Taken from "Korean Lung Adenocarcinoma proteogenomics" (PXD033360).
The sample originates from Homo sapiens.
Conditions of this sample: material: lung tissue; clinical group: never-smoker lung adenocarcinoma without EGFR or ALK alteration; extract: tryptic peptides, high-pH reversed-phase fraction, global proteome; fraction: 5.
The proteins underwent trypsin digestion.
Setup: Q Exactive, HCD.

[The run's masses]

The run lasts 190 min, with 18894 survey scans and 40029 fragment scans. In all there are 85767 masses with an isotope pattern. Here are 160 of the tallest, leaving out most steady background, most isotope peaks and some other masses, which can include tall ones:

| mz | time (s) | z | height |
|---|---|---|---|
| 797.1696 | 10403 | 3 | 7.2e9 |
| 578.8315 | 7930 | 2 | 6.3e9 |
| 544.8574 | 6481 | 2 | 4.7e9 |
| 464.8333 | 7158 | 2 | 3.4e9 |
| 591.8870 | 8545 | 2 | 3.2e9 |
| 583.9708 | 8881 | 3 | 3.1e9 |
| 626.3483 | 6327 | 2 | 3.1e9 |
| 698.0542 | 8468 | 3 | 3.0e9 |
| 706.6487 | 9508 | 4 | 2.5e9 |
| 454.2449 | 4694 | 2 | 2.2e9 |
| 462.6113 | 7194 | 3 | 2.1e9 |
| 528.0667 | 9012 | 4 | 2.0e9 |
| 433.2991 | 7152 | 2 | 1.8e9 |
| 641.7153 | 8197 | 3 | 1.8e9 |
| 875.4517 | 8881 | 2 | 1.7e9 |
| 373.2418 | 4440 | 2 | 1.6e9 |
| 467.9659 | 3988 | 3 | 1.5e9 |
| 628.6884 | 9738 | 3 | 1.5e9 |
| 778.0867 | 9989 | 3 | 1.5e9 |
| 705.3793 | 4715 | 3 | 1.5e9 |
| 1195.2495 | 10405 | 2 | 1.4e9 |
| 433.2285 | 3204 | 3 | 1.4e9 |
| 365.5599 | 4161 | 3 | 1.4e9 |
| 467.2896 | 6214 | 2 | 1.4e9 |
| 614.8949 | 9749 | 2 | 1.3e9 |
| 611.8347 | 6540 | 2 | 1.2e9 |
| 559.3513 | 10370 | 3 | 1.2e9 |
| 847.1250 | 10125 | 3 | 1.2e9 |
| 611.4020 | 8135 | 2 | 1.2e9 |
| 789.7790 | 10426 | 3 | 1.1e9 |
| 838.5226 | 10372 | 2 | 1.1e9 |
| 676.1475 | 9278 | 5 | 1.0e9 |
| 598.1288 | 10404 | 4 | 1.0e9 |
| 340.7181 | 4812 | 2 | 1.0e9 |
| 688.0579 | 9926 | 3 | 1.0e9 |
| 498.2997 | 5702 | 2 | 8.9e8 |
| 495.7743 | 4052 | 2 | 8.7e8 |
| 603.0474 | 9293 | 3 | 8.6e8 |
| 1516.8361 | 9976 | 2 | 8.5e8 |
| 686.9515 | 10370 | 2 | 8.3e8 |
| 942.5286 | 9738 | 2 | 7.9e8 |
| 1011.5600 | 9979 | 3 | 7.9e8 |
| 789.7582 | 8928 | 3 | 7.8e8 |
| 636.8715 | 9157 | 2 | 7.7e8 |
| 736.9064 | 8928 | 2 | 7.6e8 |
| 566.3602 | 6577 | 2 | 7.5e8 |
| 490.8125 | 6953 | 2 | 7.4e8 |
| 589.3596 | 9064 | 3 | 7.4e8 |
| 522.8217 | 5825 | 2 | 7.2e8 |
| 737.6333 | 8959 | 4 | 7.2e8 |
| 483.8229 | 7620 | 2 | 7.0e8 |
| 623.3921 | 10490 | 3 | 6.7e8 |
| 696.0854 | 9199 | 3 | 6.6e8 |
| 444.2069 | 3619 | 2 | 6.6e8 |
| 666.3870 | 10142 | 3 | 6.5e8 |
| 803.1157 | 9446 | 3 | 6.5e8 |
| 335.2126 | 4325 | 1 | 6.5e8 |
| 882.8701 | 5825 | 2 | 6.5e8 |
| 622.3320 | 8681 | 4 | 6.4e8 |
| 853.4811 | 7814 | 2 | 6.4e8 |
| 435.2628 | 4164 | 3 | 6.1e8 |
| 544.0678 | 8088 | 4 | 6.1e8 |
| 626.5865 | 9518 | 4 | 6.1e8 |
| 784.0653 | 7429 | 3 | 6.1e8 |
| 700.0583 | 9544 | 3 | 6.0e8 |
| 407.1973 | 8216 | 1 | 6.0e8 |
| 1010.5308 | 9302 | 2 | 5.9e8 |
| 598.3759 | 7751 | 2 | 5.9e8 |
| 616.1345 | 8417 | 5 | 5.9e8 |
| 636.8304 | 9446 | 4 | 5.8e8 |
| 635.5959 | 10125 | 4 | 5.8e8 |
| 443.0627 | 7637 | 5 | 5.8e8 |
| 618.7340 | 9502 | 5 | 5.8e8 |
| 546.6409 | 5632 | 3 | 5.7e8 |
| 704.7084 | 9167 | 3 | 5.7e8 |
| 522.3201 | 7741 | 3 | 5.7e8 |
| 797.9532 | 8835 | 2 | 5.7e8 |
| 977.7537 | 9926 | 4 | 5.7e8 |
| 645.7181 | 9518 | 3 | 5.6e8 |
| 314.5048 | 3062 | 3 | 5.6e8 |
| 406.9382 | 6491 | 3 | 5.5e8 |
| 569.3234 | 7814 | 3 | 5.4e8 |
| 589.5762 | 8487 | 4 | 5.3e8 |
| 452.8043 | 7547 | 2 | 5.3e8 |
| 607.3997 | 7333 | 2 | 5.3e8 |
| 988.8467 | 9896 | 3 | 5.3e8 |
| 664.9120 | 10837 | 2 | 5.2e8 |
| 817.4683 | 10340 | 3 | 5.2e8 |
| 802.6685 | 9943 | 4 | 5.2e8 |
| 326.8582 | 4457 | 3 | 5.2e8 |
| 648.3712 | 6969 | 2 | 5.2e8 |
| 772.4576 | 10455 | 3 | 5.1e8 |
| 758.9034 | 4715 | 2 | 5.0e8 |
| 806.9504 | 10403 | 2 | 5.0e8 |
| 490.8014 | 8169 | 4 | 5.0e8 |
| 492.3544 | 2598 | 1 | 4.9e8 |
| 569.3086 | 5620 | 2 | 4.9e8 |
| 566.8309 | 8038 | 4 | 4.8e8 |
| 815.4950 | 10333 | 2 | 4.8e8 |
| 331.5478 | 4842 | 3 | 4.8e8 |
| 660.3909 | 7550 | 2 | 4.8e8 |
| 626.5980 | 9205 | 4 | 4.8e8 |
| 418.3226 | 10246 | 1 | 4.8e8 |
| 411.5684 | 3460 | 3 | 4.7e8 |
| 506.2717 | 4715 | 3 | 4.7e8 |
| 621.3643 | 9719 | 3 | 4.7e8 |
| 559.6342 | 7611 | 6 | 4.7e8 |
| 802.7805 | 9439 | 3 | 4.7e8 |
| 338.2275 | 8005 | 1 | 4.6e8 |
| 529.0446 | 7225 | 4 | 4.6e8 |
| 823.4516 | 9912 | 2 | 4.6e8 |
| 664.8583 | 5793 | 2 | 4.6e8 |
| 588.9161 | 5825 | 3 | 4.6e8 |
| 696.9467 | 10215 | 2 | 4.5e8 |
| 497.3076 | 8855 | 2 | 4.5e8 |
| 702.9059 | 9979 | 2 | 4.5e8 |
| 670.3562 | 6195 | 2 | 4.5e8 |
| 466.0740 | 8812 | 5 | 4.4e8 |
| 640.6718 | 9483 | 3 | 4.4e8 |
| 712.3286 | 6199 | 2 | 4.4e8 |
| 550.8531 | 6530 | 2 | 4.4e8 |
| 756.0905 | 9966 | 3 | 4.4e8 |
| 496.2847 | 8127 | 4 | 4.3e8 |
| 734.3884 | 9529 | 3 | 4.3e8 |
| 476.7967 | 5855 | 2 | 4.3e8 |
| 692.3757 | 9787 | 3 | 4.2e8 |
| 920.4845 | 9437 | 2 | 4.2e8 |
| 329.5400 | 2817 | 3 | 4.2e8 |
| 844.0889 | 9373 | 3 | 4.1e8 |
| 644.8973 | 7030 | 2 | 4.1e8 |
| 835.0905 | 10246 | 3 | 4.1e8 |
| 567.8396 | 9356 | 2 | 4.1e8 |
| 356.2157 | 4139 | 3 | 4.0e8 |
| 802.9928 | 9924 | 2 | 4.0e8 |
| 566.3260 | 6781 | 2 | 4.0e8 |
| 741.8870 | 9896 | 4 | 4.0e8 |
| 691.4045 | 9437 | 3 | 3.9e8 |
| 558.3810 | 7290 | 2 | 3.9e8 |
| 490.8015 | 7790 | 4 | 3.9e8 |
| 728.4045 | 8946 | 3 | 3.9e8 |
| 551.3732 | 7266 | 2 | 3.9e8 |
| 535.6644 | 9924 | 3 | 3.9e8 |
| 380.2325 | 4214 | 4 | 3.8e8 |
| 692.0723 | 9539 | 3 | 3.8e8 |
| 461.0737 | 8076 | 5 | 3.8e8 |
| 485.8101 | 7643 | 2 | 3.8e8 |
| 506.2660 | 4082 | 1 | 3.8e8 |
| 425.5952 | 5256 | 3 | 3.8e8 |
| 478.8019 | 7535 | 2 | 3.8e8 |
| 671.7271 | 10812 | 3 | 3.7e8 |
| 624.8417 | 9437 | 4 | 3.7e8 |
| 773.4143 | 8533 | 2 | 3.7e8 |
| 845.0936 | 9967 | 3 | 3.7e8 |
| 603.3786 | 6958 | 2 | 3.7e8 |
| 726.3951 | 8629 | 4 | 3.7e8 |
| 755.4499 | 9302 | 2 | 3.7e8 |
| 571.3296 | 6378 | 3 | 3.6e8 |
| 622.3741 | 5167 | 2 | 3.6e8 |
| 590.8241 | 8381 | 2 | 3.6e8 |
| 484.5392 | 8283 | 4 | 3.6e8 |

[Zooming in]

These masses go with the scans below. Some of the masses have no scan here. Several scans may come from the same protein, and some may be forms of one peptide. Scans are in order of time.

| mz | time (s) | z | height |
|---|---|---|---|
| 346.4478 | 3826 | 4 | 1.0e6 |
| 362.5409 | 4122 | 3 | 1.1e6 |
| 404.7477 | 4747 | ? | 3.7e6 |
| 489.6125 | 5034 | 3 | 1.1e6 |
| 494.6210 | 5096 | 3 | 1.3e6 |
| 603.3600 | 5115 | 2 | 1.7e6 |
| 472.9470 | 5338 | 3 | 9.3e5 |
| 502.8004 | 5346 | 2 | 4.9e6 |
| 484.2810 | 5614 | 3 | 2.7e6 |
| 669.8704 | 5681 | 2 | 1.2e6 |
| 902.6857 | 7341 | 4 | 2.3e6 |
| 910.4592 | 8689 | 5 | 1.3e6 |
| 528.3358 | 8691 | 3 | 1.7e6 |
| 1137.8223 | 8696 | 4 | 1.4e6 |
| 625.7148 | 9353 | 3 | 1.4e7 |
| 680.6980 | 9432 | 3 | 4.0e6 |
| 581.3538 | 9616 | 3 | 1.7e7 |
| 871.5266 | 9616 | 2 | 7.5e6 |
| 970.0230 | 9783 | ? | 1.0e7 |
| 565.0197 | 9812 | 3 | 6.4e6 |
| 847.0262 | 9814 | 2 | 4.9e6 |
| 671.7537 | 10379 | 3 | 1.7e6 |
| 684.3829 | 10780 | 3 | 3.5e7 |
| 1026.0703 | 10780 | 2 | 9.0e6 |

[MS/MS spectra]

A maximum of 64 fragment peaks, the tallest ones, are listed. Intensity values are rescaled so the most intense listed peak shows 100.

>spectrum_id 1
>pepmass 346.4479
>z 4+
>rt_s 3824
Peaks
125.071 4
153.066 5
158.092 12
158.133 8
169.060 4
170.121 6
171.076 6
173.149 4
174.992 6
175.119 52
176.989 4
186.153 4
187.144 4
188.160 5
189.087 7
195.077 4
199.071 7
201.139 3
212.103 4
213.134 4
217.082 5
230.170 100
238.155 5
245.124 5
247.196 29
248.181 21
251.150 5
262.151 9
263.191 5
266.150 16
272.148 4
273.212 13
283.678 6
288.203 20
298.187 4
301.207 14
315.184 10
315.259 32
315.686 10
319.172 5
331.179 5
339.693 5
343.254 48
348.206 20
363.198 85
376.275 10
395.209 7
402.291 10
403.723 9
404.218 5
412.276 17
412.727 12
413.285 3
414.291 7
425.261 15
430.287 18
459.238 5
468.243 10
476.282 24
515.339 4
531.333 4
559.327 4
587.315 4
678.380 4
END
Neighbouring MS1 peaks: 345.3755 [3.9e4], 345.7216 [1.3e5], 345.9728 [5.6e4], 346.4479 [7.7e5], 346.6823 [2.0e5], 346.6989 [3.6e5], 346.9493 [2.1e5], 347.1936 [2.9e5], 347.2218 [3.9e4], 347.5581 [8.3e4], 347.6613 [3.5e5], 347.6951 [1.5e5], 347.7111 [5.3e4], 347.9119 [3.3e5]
Ranked matches:
#1 (+229.16)-LSEENRHLR: 0.99
Matched peaks: 175.119 (y1) | 288.203 (y2) | 425.261 (y3) | 213.134 (y3++) | 348.206 (y5++) | 412.727 (y6++) | 343.254 (b1) | 430.287 (b2) | 559.327 (b3) | 158.092 (y1-NH3) | 678.380 (y5-NH3) | 339.693 (y5-NH3++) | 403.723 (y6-H2O++) | 404.218 (y6-NH3++) | 468.243 (y7-H2O++) | 412.276 (b2-H2O) | 315.259 (a1) | 402.291 (a2) | 531.333 (a3) | 230.170 (intact tag)

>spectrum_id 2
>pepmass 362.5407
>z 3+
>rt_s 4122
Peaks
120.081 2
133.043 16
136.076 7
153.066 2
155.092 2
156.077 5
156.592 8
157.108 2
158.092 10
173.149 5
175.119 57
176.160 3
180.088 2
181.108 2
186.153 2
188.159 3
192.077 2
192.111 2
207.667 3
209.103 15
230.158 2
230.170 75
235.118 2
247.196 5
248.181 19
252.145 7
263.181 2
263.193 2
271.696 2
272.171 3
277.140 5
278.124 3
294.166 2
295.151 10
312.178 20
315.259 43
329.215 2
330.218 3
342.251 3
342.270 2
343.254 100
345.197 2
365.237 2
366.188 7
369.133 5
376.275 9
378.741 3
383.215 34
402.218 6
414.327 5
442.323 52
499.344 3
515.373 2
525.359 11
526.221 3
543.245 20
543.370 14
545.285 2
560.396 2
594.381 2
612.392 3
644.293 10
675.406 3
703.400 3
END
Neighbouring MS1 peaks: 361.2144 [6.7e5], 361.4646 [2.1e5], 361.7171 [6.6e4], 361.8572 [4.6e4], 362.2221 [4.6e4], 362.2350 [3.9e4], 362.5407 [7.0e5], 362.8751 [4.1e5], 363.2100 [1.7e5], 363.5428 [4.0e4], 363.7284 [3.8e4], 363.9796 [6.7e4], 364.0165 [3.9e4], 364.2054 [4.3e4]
Ranked matches:
#1 (+229.16)-IVTC(+57.02)AHR: 0.99
Matched peaks: 175.119 (y1) | 312.178 (y2) | 156.592 (y2++) | 383.215 (y3) | 192.111 (y3++) | 543.245 (y4) | 644.293 (y5) | 343.254 (b1) | 442.323 (b2) | 543.370 (b3) | 703.400 (b4) | 157.108 (y1-H2O) | 158.092 (y1-NH3) | 294.166 (y2-H2O) | 295.151 (y2-NH3) | 366.188 (y3-NH3) | 526.221 (y4-NH3) | 525.359 (b3-H2O) | 315.259 (a1) | 414.327 (a2) | 515.373 (a3) | 675.406 (a4) | 181.108 (int(AH-CO)) | 209.103 (int(AH)) | 369.133 (int(C(+57.02)AH)) | 133.043 (immonium C(cam)) | 230.170 (intact tag)

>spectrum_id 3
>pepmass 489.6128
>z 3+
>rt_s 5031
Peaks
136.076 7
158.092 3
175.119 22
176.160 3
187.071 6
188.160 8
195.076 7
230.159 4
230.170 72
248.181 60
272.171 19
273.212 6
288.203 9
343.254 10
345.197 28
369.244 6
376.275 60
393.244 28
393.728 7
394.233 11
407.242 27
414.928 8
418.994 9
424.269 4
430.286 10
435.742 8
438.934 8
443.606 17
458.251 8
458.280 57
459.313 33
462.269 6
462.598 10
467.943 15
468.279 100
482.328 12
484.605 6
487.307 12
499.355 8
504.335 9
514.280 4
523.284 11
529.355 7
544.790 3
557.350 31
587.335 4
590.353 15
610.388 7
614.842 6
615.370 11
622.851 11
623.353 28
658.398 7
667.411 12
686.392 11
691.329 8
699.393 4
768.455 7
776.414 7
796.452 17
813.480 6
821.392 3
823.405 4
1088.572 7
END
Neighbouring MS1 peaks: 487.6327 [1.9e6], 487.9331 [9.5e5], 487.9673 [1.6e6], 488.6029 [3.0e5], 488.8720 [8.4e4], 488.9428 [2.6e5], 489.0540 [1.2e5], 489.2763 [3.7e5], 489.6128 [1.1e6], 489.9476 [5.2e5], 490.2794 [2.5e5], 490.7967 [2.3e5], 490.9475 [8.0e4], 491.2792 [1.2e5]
Ranked matches:
#1 (+229.16)-RLQGEMM(+15.99)K(+229.16): 0.50
#2 (+229.16)-RLQGEM(+15.99)MK(+229.16): 0.40
Matched peaks for the leading candidate: 376.275 (y1) | 499.355 (b2) | 813.480 (b5) | 407.242 (b5++) | 459.313 (y2-CH4SO) | 590.353 (y3-CH4SO) | 776.414 (y5-CH4SO) | 823.405 (y5-NH3) | 482.328 (b2-NH3) | 610.388 (b3-NH3) | 667.411 (b4-NH3) | 796.452 (b5-NH3) | 468.279 (precursor-CH4SO+++) | 230.170 (intact tag)

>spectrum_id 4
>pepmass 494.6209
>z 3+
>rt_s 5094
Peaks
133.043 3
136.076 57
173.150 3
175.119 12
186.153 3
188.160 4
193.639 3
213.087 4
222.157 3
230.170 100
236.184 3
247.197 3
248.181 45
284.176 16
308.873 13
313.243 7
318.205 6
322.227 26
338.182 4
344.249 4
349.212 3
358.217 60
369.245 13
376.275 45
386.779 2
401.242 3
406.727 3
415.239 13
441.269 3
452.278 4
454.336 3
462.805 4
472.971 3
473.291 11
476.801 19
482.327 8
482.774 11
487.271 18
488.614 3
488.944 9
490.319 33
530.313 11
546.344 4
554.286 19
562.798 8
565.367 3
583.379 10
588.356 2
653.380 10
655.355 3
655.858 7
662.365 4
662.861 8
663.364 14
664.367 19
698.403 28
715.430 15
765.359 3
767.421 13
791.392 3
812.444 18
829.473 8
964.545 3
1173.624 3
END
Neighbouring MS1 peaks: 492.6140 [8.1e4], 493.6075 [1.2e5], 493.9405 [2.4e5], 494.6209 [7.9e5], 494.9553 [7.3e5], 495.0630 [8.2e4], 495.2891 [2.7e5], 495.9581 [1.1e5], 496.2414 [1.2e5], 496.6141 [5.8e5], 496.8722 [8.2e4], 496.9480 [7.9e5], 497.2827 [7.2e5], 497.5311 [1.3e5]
Ranked matches:
#1 (+229.16)-RLTDNYNK(+229.16): 0.99
Matched peaks: 376.275 (y1) | 490.319 (y2) | 653.380 (y3) | 767.421 (y4) | 193.639 (b1++) | 715.430 (b4) | 358.217 (b4++) | 829.473 (b5) | 415.239 (b5++) | 473.291 (y2-NH3) | 482.327 (b2-NH3) | 583.379 (b3-NH3) | 698.403 (b4-NH3) | 349.212 (b4-H2O++) | 812.444 (b5-NH3) | 406.727 (b5-NH3++) | 488.614 (precursor-H2O+++) | 488.944 (precursor-NH3+++) | 136.076 (immonium Y) | 230.170 (intact tag)

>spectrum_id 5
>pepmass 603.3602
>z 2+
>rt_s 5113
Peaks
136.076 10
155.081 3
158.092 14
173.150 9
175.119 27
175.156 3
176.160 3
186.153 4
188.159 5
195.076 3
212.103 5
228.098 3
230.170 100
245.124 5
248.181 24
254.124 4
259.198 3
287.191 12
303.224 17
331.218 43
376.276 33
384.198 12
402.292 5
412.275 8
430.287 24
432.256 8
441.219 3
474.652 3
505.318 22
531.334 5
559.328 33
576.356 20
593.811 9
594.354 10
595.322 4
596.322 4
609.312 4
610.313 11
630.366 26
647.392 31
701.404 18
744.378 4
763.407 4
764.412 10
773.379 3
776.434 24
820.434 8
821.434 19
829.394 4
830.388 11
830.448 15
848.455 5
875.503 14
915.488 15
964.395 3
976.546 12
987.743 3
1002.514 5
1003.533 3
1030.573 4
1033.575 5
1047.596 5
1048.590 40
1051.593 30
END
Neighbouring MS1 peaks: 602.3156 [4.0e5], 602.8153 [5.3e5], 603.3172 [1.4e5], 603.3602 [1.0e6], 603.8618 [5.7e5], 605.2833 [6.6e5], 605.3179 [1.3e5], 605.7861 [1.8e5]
Ranked matches:
#1 (+229.16)-TVEAAEK(+229.16): 0.99
Matched peaks: 376.276 (y1) | 505.318 (y2) | 576.356 (y3) | 647.392 (y4) | 776.434 (y5) | 875.503 (y6) | 331.218 (b1) | 430.287 (b2) | 559.328 (b3) | 630.366 (b4) | 701.404 (b5) | 830.448 (b6) | 412.275 (b2-H2O) | 303.224 (a1) | 402.292 (a2) | 531.334 (a3) | 594.354 (precursor-H2O++) | 230.170 (intact tag)

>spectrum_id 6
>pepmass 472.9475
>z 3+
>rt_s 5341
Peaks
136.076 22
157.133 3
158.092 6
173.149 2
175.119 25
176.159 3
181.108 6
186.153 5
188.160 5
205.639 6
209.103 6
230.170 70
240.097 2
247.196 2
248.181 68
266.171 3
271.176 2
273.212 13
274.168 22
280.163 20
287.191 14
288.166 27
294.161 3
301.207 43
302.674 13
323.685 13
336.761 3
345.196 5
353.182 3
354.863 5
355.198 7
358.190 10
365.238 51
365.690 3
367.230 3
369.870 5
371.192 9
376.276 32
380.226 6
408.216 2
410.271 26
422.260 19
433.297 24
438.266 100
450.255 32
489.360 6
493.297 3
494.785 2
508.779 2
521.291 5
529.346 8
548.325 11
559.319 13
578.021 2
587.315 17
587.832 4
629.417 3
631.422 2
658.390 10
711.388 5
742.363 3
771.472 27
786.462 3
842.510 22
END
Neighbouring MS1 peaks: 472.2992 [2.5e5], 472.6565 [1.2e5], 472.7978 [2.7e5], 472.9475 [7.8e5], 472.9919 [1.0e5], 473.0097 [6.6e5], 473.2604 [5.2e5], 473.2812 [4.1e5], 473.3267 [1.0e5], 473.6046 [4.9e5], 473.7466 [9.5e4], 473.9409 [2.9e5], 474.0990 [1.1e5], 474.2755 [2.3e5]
Ranked matches:
#1 (+229.16)-AHHALEQLIR: 0.99
Matched peaks: 175.119 (y1) | 529.346 (y4) | 658.390 (y5) | 771.472 (y6) | 842.510 (y7) | 301.207 (b1) | 438.266 (b2) | 288.166 (b3++) | 323.685 (b4++) | 380.226 (b5++) | 508.779 (b7++) | 158.092 (y1-NH3) | 271.176 (y2-NH3) | 273.212 (a1) | 410.271 (a2) | 353.182 (int(LEQ-H2O)) | 371.192 (int(LEQ)) | 230.170 (intact tag)

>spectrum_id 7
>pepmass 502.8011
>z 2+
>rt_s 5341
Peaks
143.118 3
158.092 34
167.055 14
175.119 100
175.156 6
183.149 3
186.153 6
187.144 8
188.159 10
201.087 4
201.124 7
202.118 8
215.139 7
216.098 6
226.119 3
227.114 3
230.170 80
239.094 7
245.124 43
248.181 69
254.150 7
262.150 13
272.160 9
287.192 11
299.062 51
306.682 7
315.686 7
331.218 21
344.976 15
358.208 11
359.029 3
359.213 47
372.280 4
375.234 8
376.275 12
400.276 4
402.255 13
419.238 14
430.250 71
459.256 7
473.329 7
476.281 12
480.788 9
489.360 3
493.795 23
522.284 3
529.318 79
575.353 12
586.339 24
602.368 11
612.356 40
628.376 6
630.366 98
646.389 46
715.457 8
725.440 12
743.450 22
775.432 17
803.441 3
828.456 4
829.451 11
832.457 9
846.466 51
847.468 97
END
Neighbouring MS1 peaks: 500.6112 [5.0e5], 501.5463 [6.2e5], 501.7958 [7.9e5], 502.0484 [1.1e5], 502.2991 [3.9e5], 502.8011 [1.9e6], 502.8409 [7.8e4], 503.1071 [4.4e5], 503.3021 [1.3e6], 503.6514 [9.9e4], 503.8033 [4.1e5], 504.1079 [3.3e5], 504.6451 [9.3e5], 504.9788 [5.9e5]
Ranked matches:
#1 (+229.16)-EAVTLSR: 0.99
Matched peaks: 175.119 (y1) | 262.150 (y2) | 375.234 (y3) | 476.281 (y4) | 575.353 (y5) | 646.389 (y6) | 359.213 (b1) | 430.250 (b2) | 529.318 (b3) | 630.366 (b4) | 743.450 (b5) | 158.092 (y1-NH3) | 245.124 (y2-NH3) | 358.208 (y3-NH3) | 459.256 (y4-NH3) | 628.376 (y6-H2O) | 612.356 (b4-H2O) | 725.440 (b5-H2O) | 331.218 (a1) | 402.255 (a2) | 602.368 (a4) | 715.457 (a5) | 493.795 (precursor-H2O++) | 187.144 (int(TL-CO)) | 201.124 (int(VT)) | 215.139 (int(TL)) | 254.150 (int(AVT-H2O)) | 272.160 (int(AVT)) | 230.170 (intact tag)

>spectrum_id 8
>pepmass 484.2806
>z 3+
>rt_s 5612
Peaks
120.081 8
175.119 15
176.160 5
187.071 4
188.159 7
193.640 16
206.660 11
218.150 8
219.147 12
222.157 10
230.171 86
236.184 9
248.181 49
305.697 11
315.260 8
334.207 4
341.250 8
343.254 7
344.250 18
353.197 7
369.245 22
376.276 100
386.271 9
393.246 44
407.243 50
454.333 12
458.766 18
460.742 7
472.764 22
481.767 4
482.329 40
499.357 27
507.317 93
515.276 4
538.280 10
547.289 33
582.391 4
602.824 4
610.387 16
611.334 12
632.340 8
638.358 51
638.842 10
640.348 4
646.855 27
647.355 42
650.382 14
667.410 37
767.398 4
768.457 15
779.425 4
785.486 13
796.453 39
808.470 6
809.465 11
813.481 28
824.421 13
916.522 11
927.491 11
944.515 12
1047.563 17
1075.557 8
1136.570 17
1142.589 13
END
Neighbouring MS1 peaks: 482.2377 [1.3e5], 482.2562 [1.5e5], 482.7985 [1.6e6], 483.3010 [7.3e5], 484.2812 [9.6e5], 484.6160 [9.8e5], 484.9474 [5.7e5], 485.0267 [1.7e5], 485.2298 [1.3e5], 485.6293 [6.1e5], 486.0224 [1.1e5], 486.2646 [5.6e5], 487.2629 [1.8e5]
Ranked matches:
#1 (+229.16)-RLQGEMMK(+229.16): 0.99
Matched peaks: 376.276 (y1) | 507.317 (y2) | 638.358 (y3) | 767.398 (y4) | 824.421 (y5) | 386.271 (b1) | 193.640 (b1++) | 499.357 (b2) | 813.481 (b5) | 407.243 (b5++) | 944.515 (b6) | 472.764 (b6++) | 1075.557 (b7) | 538.280 (b7++) | 1047.563 (y7-H2O) | 482.329 (b2-NH3) | 610.387 (b3-NH3) | 305.697 (b3-NH3++) | 667.410 (b4-NH3) | 334.207 (b4-NH3++) | 796.453 (b5-NH3) | 927.491 (b6-NH3) | 785.486 (a5) | 916.522 (a6) | 187.071 (int(GE)) | 230.171 (intact tag)

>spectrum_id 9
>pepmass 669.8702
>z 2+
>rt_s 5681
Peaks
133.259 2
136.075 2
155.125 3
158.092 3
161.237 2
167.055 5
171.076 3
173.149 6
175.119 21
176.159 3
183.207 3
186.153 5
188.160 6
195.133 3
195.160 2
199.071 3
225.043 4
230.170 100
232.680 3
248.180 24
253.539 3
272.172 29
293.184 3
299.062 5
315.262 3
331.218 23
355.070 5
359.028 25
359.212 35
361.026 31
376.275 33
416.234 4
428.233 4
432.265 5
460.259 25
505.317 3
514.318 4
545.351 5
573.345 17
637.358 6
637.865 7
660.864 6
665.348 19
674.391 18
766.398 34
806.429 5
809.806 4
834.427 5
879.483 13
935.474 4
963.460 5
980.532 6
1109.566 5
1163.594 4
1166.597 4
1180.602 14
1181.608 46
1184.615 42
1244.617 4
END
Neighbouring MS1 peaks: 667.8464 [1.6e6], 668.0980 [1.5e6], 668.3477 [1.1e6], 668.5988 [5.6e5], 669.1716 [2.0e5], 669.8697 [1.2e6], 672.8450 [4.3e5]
Ranked matches:
#1 (+229.16)-ETLTC(+57.02)EK(+229.16): 0.99
Matched peaks: 376.275 (y1) | 505.317 (y2) | 665.348 (y3) | 766.398 (y4) | 879.483 (y5) | 980.532 (y6) | 359.212 (b1) | 460.259 (b2) | 573.345 (b3) | 674.391 (b4) | 834.427 (b5) | 963.460 (b6) | 331.218 (a1) | 432.265 (a2) | 545.351 (a3) | 806.429 (a5) | 935.474 (a6) | 660.864 (precursor-H2O++) | 230.170 (intact tag)

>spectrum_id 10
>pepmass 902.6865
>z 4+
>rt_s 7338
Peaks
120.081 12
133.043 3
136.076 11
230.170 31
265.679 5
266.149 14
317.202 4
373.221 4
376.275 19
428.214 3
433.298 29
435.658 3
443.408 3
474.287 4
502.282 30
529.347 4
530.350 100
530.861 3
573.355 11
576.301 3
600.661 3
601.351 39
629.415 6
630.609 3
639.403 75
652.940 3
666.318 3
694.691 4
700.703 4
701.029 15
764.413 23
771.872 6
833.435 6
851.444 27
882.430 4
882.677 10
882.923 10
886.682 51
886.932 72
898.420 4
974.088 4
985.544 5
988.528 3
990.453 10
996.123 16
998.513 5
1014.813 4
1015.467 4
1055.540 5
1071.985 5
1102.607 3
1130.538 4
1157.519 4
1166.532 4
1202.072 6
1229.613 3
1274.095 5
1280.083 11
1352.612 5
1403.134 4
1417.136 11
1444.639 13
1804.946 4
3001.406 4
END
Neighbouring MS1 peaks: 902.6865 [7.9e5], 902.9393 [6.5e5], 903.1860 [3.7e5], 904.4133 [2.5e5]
Ranked matches:
#1 (+229.16)-SGQVYSFGC(+57.02)NDEGALGRDTSVEGSEM(+15.99)VPGK(+229.16): 0.90
Matched peaks: 376.275 (y1) | 433.298 (y2) | 530.350 (y3) | 265.679 (y3++) | 629.415 (y4) | 317.202 (b1) | 502.282 (b3) | 601.351 (b4) | 764.413 (b5) | 851.444 (b6) | 998.513 (b7) | 1055.540 (b8) | 1444.639 (b11) | 1071.985 (b18++) | 1280.083 (b22++) | 985.544 (y8-CH4SO) | 833.435 (b6-H2O) | 1157.519 (b20-NH3++) | 474.287 (a3) | 573.355 (a4) | 886.682 (precursor-CH4SO++++) | 898.420 (precursor-NH3++++) | 120.081 (immonium F) | 133.043 (immonium C(cam)) | 136.076 (immonium Y) | 230.170 (intact tag) | 886.932 (precursor-CH4SO++++ iso1)

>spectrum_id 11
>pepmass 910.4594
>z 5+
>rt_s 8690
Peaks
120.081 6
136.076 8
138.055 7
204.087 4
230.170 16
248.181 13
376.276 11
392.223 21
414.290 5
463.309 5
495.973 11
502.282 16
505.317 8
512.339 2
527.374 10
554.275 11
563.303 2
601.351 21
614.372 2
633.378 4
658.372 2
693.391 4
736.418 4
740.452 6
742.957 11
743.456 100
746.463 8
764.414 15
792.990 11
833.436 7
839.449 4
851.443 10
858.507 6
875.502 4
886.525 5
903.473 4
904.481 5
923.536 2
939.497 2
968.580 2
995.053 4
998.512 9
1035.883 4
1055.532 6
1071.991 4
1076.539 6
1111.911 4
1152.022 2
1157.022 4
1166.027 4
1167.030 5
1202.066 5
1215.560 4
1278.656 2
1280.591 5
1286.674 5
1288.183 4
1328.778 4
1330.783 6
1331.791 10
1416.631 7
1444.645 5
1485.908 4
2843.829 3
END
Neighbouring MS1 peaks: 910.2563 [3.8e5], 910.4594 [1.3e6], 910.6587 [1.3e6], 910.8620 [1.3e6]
Ranked matches:
#1 (+229.16)-SGQVYSFGC(+57.02)NDEGALGRDTSVEGSEMVPGK(+229.16)VELQEK(+229.16) via the M+1 peak: 0.99
Matched peaks: 376.276 (y1) | 505.317 (y2) | 633.378 (y3) | 746.463 (y4) | 875.502 (y5) | 1485.908 (y9) | 743.456 (y9++) | 495.973 (y9+++) | 792.990 (y10++) | 858.507 (y11++) | 995.053 (y14++) | 502.282 (b3) | 601.351 (b4) | 764.414 (b5) | 851.443 (b6) | 998.512 (b7) | 1055.532 (b8) | 1215.560 (b9) | 1444.645 (b11) | 1071.991 (b18++) | 1166.027 (b20++) | 1416.631 (b25++) | 833.436 (b6-H2O) | 1157.022 (b20-H2O++) | 736.418 (a5) | 512.339 (int(PGK(+229.16))) | 740.452 (int(PGK(+229.16)VE)) | 120.081 (immonium F) | 136.076 (immonium Y) | 230.170 (intact tag)

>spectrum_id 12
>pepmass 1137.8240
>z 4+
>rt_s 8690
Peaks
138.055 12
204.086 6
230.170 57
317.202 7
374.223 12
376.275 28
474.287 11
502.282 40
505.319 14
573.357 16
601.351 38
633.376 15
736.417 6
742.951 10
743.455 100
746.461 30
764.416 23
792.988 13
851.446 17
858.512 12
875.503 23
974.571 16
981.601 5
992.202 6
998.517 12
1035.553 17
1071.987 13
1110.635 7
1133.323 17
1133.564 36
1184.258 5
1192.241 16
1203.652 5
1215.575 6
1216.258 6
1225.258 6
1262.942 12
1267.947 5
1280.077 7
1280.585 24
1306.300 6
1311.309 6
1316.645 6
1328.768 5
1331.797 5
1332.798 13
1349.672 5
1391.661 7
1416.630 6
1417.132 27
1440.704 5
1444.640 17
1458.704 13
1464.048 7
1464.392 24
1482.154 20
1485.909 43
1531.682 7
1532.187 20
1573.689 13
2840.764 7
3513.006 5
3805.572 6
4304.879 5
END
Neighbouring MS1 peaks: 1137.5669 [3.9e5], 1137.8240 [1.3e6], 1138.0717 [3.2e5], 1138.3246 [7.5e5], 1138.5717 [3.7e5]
Ranked matches:
#1 (+229.16)-SGQVYSFGC(+57.02)NDEGALGRDTSVEGSEMVPGK(+229.16)VELQEK(+229.16) via the M+1 peak: 0.99
Matched peaks: 376.275 (y1) | 505.319 (y2) | 633.376 (y3) | 746.461 (y4) | 875.503 (y5) | 974.571 (y6) | 1485.909 (y9) | 743.455 (y9++) | 792.988 (y10++) | 858.512 (y11++) | 992.202 (y24+++) | 317.202 (b1) | 374.223 (b2) | 502.282 (b3) | 601.351 (b4) | 764.416 (b5) | 851.446 (b6) | 998.517 (b7) | 1215.575 (b9) | 1444.640 (b11) | 1573.689 (b12) | 1071.987 (b18++) | 1280.077 (b22++) | 1416.630 (b25++) | 1482.154 (b26++) | 1531.682 (b27++) | 1267.947 (b32+++) | 474.287 (a3) | 573.357 (a4) | 736.417 (a5) | 1133.323 (precursor-NH3++++) | 230.170 (intact tag) | 1133.564 (precursor-NH3++++ iso1) | 1280.585 (b22++ iso1) | 1417.132 (b25++ iso1) | 1532.187 (b27++ iso1)

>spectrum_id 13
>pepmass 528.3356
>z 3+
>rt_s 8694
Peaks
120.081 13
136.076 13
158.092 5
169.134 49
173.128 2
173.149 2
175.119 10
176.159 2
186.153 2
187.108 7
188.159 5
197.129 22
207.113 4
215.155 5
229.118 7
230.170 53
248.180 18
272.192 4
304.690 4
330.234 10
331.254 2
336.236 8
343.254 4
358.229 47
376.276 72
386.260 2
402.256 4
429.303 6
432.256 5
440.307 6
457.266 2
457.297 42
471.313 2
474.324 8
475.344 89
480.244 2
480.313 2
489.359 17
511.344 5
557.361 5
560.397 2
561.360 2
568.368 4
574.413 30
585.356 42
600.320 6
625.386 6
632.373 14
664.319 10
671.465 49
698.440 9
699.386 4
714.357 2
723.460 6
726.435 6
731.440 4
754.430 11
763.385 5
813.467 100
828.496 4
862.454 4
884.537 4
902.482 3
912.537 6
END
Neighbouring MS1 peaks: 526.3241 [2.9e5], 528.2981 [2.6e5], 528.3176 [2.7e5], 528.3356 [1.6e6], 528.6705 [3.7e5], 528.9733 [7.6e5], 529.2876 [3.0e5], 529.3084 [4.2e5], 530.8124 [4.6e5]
Ranked matches:
#1 (+229.16)-QVQLDVPVVK(+229.16): 0.99
Matched peaks: 376.276 (y1) | 475.344 (y2) | 574.413 (y3) | 671.465 (y4) | 336.236 (y4++) | 358.229 (b1) | 457.297 (b2) | 585.356 (b3) | 698.440 (b4) | 813.467 (b5) | 912.537 (b6) | 330.234 (a1) | 429.303 (a2) | 557.361 (a3) | 884.537 (a6) | 169.134 (int(VP-CO)) | 197.129 (int(VP)) | 229.118 (int(LD)) | 230.170 (intact tag)

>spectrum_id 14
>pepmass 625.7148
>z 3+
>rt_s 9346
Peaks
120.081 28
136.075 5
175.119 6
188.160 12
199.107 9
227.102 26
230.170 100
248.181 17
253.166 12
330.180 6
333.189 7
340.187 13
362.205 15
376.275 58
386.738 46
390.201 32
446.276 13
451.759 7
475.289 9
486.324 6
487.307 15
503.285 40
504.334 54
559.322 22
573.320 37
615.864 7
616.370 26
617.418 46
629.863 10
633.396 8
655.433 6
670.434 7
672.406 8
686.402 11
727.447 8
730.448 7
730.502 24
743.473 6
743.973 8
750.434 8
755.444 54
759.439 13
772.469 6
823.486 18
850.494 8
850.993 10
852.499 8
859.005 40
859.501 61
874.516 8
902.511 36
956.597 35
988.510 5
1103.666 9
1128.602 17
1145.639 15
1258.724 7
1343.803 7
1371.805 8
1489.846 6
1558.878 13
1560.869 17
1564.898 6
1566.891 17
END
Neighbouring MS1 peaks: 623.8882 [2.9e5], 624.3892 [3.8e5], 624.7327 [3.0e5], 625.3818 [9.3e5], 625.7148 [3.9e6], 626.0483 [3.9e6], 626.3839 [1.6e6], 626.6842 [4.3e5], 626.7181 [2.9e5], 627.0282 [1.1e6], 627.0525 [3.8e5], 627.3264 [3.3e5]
Ranked matches:
#1 (+229.16)-C(+57.02)ILRFPEILQK(+229.16): 0.99
Matched peaks: 376.275 (y1) | 504.334 (y2) | 617.418 (y3) | 730.502 (y4) | 956.597 (y6) | 1103.666 (y7) | 743.473 (y10++) | 390.201 (b1) | 503.285 (b2) | 616.370 (b3) | 772.469 (b4) | 386.738 (b4++) | 1145.639 (b7) | 573.320 (b7++) | 1258.724 (b8) | 629.863 (b8++) | 1371.805 (b9) | 686.402 (b9++) | 750.434 (b10++) | 486.324 (y2-H2O) | 487.307 (y2-NH3) | 755.444 (b4-NH3) | 902.511 (b5-NH3) | 451.759 (b5-NH3++) | 1128.602 (b7-NH3) | 362.205 (a1) | 475.289 (a2) | 1343.803 (a9) | 199.107 (int(PE-CO)) | 227.102 (int(PE)) | 340.187 (int(PEI)) | 120.081 (immonium F) | 230.170 (intact tag) | 743.973 (y10++ iso1)

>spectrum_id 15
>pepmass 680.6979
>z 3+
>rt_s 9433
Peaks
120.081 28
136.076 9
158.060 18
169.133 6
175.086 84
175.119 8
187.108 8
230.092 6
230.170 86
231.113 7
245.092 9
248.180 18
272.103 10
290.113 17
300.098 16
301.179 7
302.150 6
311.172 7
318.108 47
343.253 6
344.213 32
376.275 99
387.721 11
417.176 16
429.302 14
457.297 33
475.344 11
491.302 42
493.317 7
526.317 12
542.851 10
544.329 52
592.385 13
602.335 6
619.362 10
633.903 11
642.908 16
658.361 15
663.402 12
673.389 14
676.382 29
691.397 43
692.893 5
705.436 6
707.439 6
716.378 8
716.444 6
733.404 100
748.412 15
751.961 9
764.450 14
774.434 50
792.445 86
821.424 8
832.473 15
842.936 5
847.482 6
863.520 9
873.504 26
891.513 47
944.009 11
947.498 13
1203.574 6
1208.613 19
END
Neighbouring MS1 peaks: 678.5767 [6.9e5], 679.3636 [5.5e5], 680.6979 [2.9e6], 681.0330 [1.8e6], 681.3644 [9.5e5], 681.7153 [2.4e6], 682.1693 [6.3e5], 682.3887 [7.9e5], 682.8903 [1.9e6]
Ranked matches:
#1 (+229.16)-NISFTVW(+15.99)DVGGQDK(+229.16): 0.90
Matched peaks: 376.275 (y1) | 491.302 (y2) | 619.362 (y3) | 676.382 (y4) | 733.404 (y5) | 832.473 (y6) | 947.498 (y7) | 344.213 (b1) | 457.297 (b2) | 544.329 (b3) | 691.397 (b4) | 792.445 (b5) | 891.513 (b6) | 1208.613 (b8) | 602.335 (y3-NH3) | 301.179 (y3-H2O++) | 716.378 (y5-NH3) | 526.317 (b3-H2O) | 673.389 (b4-H2O) | 774.434 (b5-H2O) | 873.504 (b6-H2O) | 429.302 (a2) | 663.402 (a4) | 764.450 (a5) | 863.520 (a6) | 290.113 (int(W(+15.99)D-CO)) | 302.150 (int(VW(+15.99))) | 318.108 (int(W(+15.99)D)) | 417.176 (int(VW(+15.99)D)) | 120.081 (immonium F) | 230.170 (intact tag)

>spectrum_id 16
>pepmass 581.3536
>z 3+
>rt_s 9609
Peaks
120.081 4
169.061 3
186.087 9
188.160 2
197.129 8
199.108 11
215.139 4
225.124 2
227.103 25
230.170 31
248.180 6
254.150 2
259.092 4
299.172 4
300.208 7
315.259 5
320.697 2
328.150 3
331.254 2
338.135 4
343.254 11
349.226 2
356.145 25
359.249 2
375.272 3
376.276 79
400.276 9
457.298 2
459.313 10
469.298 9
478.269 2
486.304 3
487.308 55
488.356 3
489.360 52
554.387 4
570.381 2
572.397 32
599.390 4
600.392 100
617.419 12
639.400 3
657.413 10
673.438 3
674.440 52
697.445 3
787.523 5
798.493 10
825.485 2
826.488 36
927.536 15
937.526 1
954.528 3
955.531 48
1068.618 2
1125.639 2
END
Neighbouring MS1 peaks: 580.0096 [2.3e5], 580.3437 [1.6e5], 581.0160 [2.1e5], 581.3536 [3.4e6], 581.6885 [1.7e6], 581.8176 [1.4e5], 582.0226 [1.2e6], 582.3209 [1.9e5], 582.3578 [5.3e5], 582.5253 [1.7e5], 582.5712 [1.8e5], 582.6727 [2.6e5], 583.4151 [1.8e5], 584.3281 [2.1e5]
Ranked matches:
#1 (+229.16)-LGSLPEEIGQLK(+229.16): 0.99
Matched peaks: 376.276 (y1) | 489.360 (y2) | 617.419 (y3) | 674.440 (y4) | 787.523 (y5) | 343.254 (b1) | 400.276 (b2) | 487.308 (b3) | 600.392 (b4) | 697.445 (b5) | 826.488 (b6) | 955.531 (b7) | 1068.618 (b8) | 1125.639 (b9) | 359.249 (y1-NH3) | 657.413 (y4-NH3) | 469.298 (b3-H2O) | 937.526 (b7-H2O) | 315.259 (a1) | 459.313 (a3) | 572.397 (a4) | 798.493 (a6) | 927.536 (a7) | 186.087 (int(GQ)) | 199.108 (int(PE-CO)) | 227.103 (int(PE)) | 259.092 (int(EE)) | 299.172 (int(IGQ)) | 338.135 (int(PEE-H2O)) | 356.145 (int(PEE)) | 230.170 (intact tag)

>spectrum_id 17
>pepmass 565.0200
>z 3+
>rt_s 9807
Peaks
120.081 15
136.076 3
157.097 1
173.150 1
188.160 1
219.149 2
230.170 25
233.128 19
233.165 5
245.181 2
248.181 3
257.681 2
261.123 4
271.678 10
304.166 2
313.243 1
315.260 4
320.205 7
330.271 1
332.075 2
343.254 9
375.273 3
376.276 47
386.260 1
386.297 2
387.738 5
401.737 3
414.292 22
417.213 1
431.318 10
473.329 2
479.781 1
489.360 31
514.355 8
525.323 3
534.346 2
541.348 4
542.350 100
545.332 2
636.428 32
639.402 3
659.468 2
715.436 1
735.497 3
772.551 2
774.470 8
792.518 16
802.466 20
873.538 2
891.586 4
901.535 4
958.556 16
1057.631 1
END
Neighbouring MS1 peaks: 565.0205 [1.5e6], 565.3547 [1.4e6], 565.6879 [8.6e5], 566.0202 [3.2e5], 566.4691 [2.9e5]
Ranked matches:
#1 (+229.16)-LAQPYVGVFLK(+229.16): 0.99
Matched peaks: 376.276 (y1) | 489.360 (y2) | 245.181 (y2++) | 636.428 (y3) | 735.497 (y4) | 792.518 (y5) | 891.586 (y6) | 343.254 (b1) | 414.292 (b2) | 542.350 (b3) | 639.402 (b4) | 802.466 (b5) | 901.535 (b6) | 958.556 (b7) | 1057.631 (b8) | 525.323 (b3-NH3) | 315.260 (a1) | 386.297 (a2) | 514.355 (a3) | 774.470 (a5) | 873.538 (a6) | 157.097 (int(VG)) | 233.128 (int(PY-CO)) | 261.123 (int(PY)) | 304.166 (int(GVF)) | 417.213 (int(PYVG)) | 120.081 (immonium F) | 136.076 (immonium Y) | 230.170 (intact tag)

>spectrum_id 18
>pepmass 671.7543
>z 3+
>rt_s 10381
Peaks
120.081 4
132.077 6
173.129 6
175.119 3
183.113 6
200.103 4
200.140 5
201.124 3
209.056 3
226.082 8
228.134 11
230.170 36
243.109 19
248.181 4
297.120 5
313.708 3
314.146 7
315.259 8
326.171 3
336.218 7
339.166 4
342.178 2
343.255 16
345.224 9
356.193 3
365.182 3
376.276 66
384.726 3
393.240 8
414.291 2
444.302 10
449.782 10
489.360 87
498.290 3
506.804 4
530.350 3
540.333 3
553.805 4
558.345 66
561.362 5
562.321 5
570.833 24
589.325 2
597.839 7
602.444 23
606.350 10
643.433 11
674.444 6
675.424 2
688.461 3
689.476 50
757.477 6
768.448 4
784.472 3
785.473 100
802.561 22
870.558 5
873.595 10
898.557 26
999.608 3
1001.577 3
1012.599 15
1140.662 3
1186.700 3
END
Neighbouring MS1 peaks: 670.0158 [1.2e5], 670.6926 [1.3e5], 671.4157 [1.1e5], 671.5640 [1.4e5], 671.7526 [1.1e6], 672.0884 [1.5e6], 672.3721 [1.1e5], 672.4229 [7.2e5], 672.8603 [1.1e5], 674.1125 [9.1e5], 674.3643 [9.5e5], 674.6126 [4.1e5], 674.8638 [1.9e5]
Ranked matches:
#1 (+229.16)-ITNININQALSILK(+229.16): 0.99
Matched peaks: 376.276 (y1) | 489.360 (y2) | 602.444 (y3) | 689.476 (y4) | 802.561 (y5) | 873.595 (y6) | 343.255 (b1) | 444.302 (b2) | 558.345 (b3) | 785.473 (b5) | 898.557 (b6) | 1012.599 (b7) | 1140.662 (b8) | 540.333 (b3-H2O) | 768.448 (b5-NH3) | 315.259 (a1) | 530.350 (a3) | 757.477 (a5) | 870.558 (a6) | 173.129 (int(LS-CO)) | 183.113 (int(LS-H2O)) | 200.103 (int(QA)) | 200.140 (int(NI-CO)) | 201.124 (int(LS)) | 228.134 (int(NI)) | 243.109 (int(NQ)) | 314.146 (int(NQA)) | 342.178 (int(NIN)) | 356.193 (int(INQ)) | 230.170 (intact tag)

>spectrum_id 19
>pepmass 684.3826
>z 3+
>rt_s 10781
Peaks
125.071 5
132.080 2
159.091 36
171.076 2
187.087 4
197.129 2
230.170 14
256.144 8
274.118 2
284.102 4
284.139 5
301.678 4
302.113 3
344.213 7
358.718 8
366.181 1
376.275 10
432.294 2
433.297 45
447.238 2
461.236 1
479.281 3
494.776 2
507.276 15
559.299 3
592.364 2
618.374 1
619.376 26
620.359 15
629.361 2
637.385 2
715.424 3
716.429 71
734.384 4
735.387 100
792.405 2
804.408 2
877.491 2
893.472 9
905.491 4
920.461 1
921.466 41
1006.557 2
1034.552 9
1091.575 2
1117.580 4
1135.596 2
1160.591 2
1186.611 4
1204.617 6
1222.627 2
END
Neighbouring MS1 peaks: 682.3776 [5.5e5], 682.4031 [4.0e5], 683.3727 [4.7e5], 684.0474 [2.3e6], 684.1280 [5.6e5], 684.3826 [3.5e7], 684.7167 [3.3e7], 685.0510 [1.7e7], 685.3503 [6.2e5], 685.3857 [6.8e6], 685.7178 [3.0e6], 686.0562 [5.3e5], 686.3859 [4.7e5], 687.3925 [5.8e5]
Ranked matches:
#1 (+229.16)-NYLDWLTSIPWGK(+229.16): 0.99
Matched peaks: 376.275 (y1) | 433.297 (y2) | 619.376 (y3) | 716.429 (y4) | 358.718 (y4++) | 344.213 (b1) | 507.276 (b2) | 620.359 (b3) | 735.387 (b4) | 921.466 (b5) | 1034.552 (b6) | 1135.596 (b7) | 1222.627 (b8) | 301.678 (y3-NH3++) | 1117.580 (b7-H2O) | 1204.617 (b8-H2O) | 479.281 (a2) | 592.364 (a3) | 893.472 (a5) | 1006.557 (a6) | 256.144 (int(PW-CO)) | 274.118 (int(DW-CO)) | 284.139 (int(PW)) | 302.113 (int(DW)) | 159.091 (immonium W) | 230.170 (intact tag)

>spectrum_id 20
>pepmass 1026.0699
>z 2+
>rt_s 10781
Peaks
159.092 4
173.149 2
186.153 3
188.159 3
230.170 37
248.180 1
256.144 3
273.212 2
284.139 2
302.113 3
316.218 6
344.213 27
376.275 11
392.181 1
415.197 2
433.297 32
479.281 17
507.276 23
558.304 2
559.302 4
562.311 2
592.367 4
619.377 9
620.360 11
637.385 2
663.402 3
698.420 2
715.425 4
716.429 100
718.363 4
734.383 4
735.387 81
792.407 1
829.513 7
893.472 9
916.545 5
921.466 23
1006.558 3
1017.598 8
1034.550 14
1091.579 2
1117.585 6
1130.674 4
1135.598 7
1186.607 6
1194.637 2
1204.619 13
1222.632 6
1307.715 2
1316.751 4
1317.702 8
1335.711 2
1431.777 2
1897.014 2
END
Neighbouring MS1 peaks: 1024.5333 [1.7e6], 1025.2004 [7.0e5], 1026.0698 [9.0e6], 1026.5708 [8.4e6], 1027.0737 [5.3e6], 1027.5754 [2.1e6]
The same neutral mass as scan 19, in a different charge state and at about the same time. Shared peaks include that scan's b5, b6, b7, b8, y1, y2, y3 and y4.
Ranked matches:
#1 (+229.16)-NYLDWLTSIPWGK(+229.16): 0.99
Matched peaks: 376.275 (y1) | 433.297 (y2) | 619.377 (y3) | 716.429 (y4) | 829.513 (y5) | 916.545 (y6) | 1017.598 (y7) | 1130.674 (y8) | 1316.751 (y9) | 1431.777 (y10) | 344.213 (b1) | 507.276 (b2) | 620.360 (b3) | 735.387 (b4) | 921.466 (b5) | 1034.550 (b6) | 1135.598 (b7) | 1222.632 (b8) | 1335.711 (b9) | 698.420 (y4-H2O) | 718.363 (b4-NH3) | 1117.585 (b7-H2O) | 1204.619 (b8-H2O) | 1317.702 (b9-H2O) | 316.218 (a1) | 479.281 (a2) | 592.367 (a3) | 893.472 (a5) | 1006.558 (a6) | 1194.637 (a8) | 1307.715 (a9) | 256.144 (int(PW-CO)) | 284.139 (int(PW)) | 302.113 (int(DW)) | 392.181 (int(YLD)) | 415.197 (int(LDW)) | 159.092 (immonium W) | 230.170 (intact tag)

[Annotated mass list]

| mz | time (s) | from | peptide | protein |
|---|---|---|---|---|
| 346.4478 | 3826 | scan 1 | (+229.16)-LSEENRHLR | VAPA |
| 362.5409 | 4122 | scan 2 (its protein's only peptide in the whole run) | (+229.16)-IVTC(+57.02)AHR | ITGA7 (rests on one peptide) |
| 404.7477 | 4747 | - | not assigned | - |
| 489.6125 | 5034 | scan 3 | (+229.16)-RLQGEMM(+15.99)K(+229.16) (site uncertain) | VAPA |
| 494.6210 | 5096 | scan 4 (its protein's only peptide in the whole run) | (+229.16)-RLTDNYNK(+229.16) | PLXND1 (rests on one peptide) |
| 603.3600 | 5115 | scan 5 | (+229.16)-TVEAAEK(+229.16) | NEMF |
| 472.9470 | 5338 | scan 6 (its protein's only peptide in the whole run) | (+229.16)-AHHALEQLIR | ARHGEF5 (rests on one peptide) |
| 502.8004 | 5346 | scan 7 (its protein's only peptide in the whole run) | (+229.16)-EAVTLSR | PTGR3 (rests on one peptide) |
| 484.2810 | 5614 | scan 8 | (+229.16)-RLQGEMMK(+229.16) | VAPA |
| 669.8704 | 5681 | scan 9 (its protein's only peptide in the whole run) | (+229.16)-ETLTC(+57.02)EK(+229.16) | ZNF652 (rests on one peptide) |
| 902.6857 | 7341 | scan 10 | (+229.16)-SGQVYSFGC(+57.02)NDEGALGRDTSVEGSEM(+15.99)VPGK(+229.16) | RCC1 |
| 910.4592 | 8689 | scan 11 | (+229.16)-SGQVYSFGC(+57.02)NDEGALGRDTSVEGSEMVPGK(+229.16)VELQEK(+229.16) via the M+1 peak | RCC1 |
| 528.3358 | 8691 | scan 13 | (+229.16)-QVQLDVPVVK(+229.16) | RCC1 |
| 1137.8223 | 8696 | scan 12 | (+229.16)-SGQVYSFGC(+57.02)NDEGALGRDTSVEGSEMVPGK(+229.16)VELQEK(+229.16) via the M+1 peak | RCC1 |
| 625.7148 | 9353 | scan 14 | (+229.16)-C(+57.02)ILRFPEILQK(+229.16) | RARS1 |
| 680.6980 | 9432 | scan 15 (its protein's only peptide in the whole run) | (+229.16)-NISFTVW(+15.99)DVGGQDK(+229.16) | ARF1 (or a close relative) (rests on one peptide) |
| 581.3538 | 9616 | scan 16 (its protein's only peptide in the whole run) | (+229.16)-LGSLPEEIGQLK(+229.16) | LRCH1 (rests on one peptide) |
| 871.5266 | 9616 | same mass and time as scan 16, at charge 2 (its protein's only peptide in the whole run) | (+229.16)-LGSLPEEIGQLK(+229.16) | LRCH1 (rests on one peptide) |
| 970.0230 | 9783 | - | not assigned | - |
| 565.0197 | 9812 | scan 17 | (+229.16)-LAQPYVGVFLK(+229.16) | LONP1 |
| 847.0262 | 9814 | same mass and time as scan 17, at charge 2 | (+229.16)-LAQPYVGVFLK(+229.16) | LONP1 |
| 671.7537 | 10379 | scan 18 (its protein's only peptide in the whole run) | (+229.16)-ITNININQALSILK(+229.16) | KNTC1 (rests on one peptide) |
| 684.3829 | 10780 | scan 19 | (+229.16)-NYLDWLTSIPWGK(+229.16) | LONP1 |
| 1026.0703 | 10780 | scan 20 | (+229.16)-NYLDWLTSIPWGK(+229.16) | LONP1 |

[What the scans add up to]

- Scans 1, 3 and 8: 2 peptides of Vesicle-associated membrane protein-associated protein A (VAPA, Q9P0L0). These scans cover residues 181-197 of its 249 residues.
- Scans 10, 11, 12 and 13: 3 peptides of Regulator of chromosome condensation (RCC1, P18754). These scans cover residues 85-120 and 167-176 of its 421 residues.
- Scans 17, 19 and 20: 2 peptides of Lon protease homolog, mitochondrial (LONP1, P36776). These scans cover residues 159-169 and 460-472 of its 959 residues.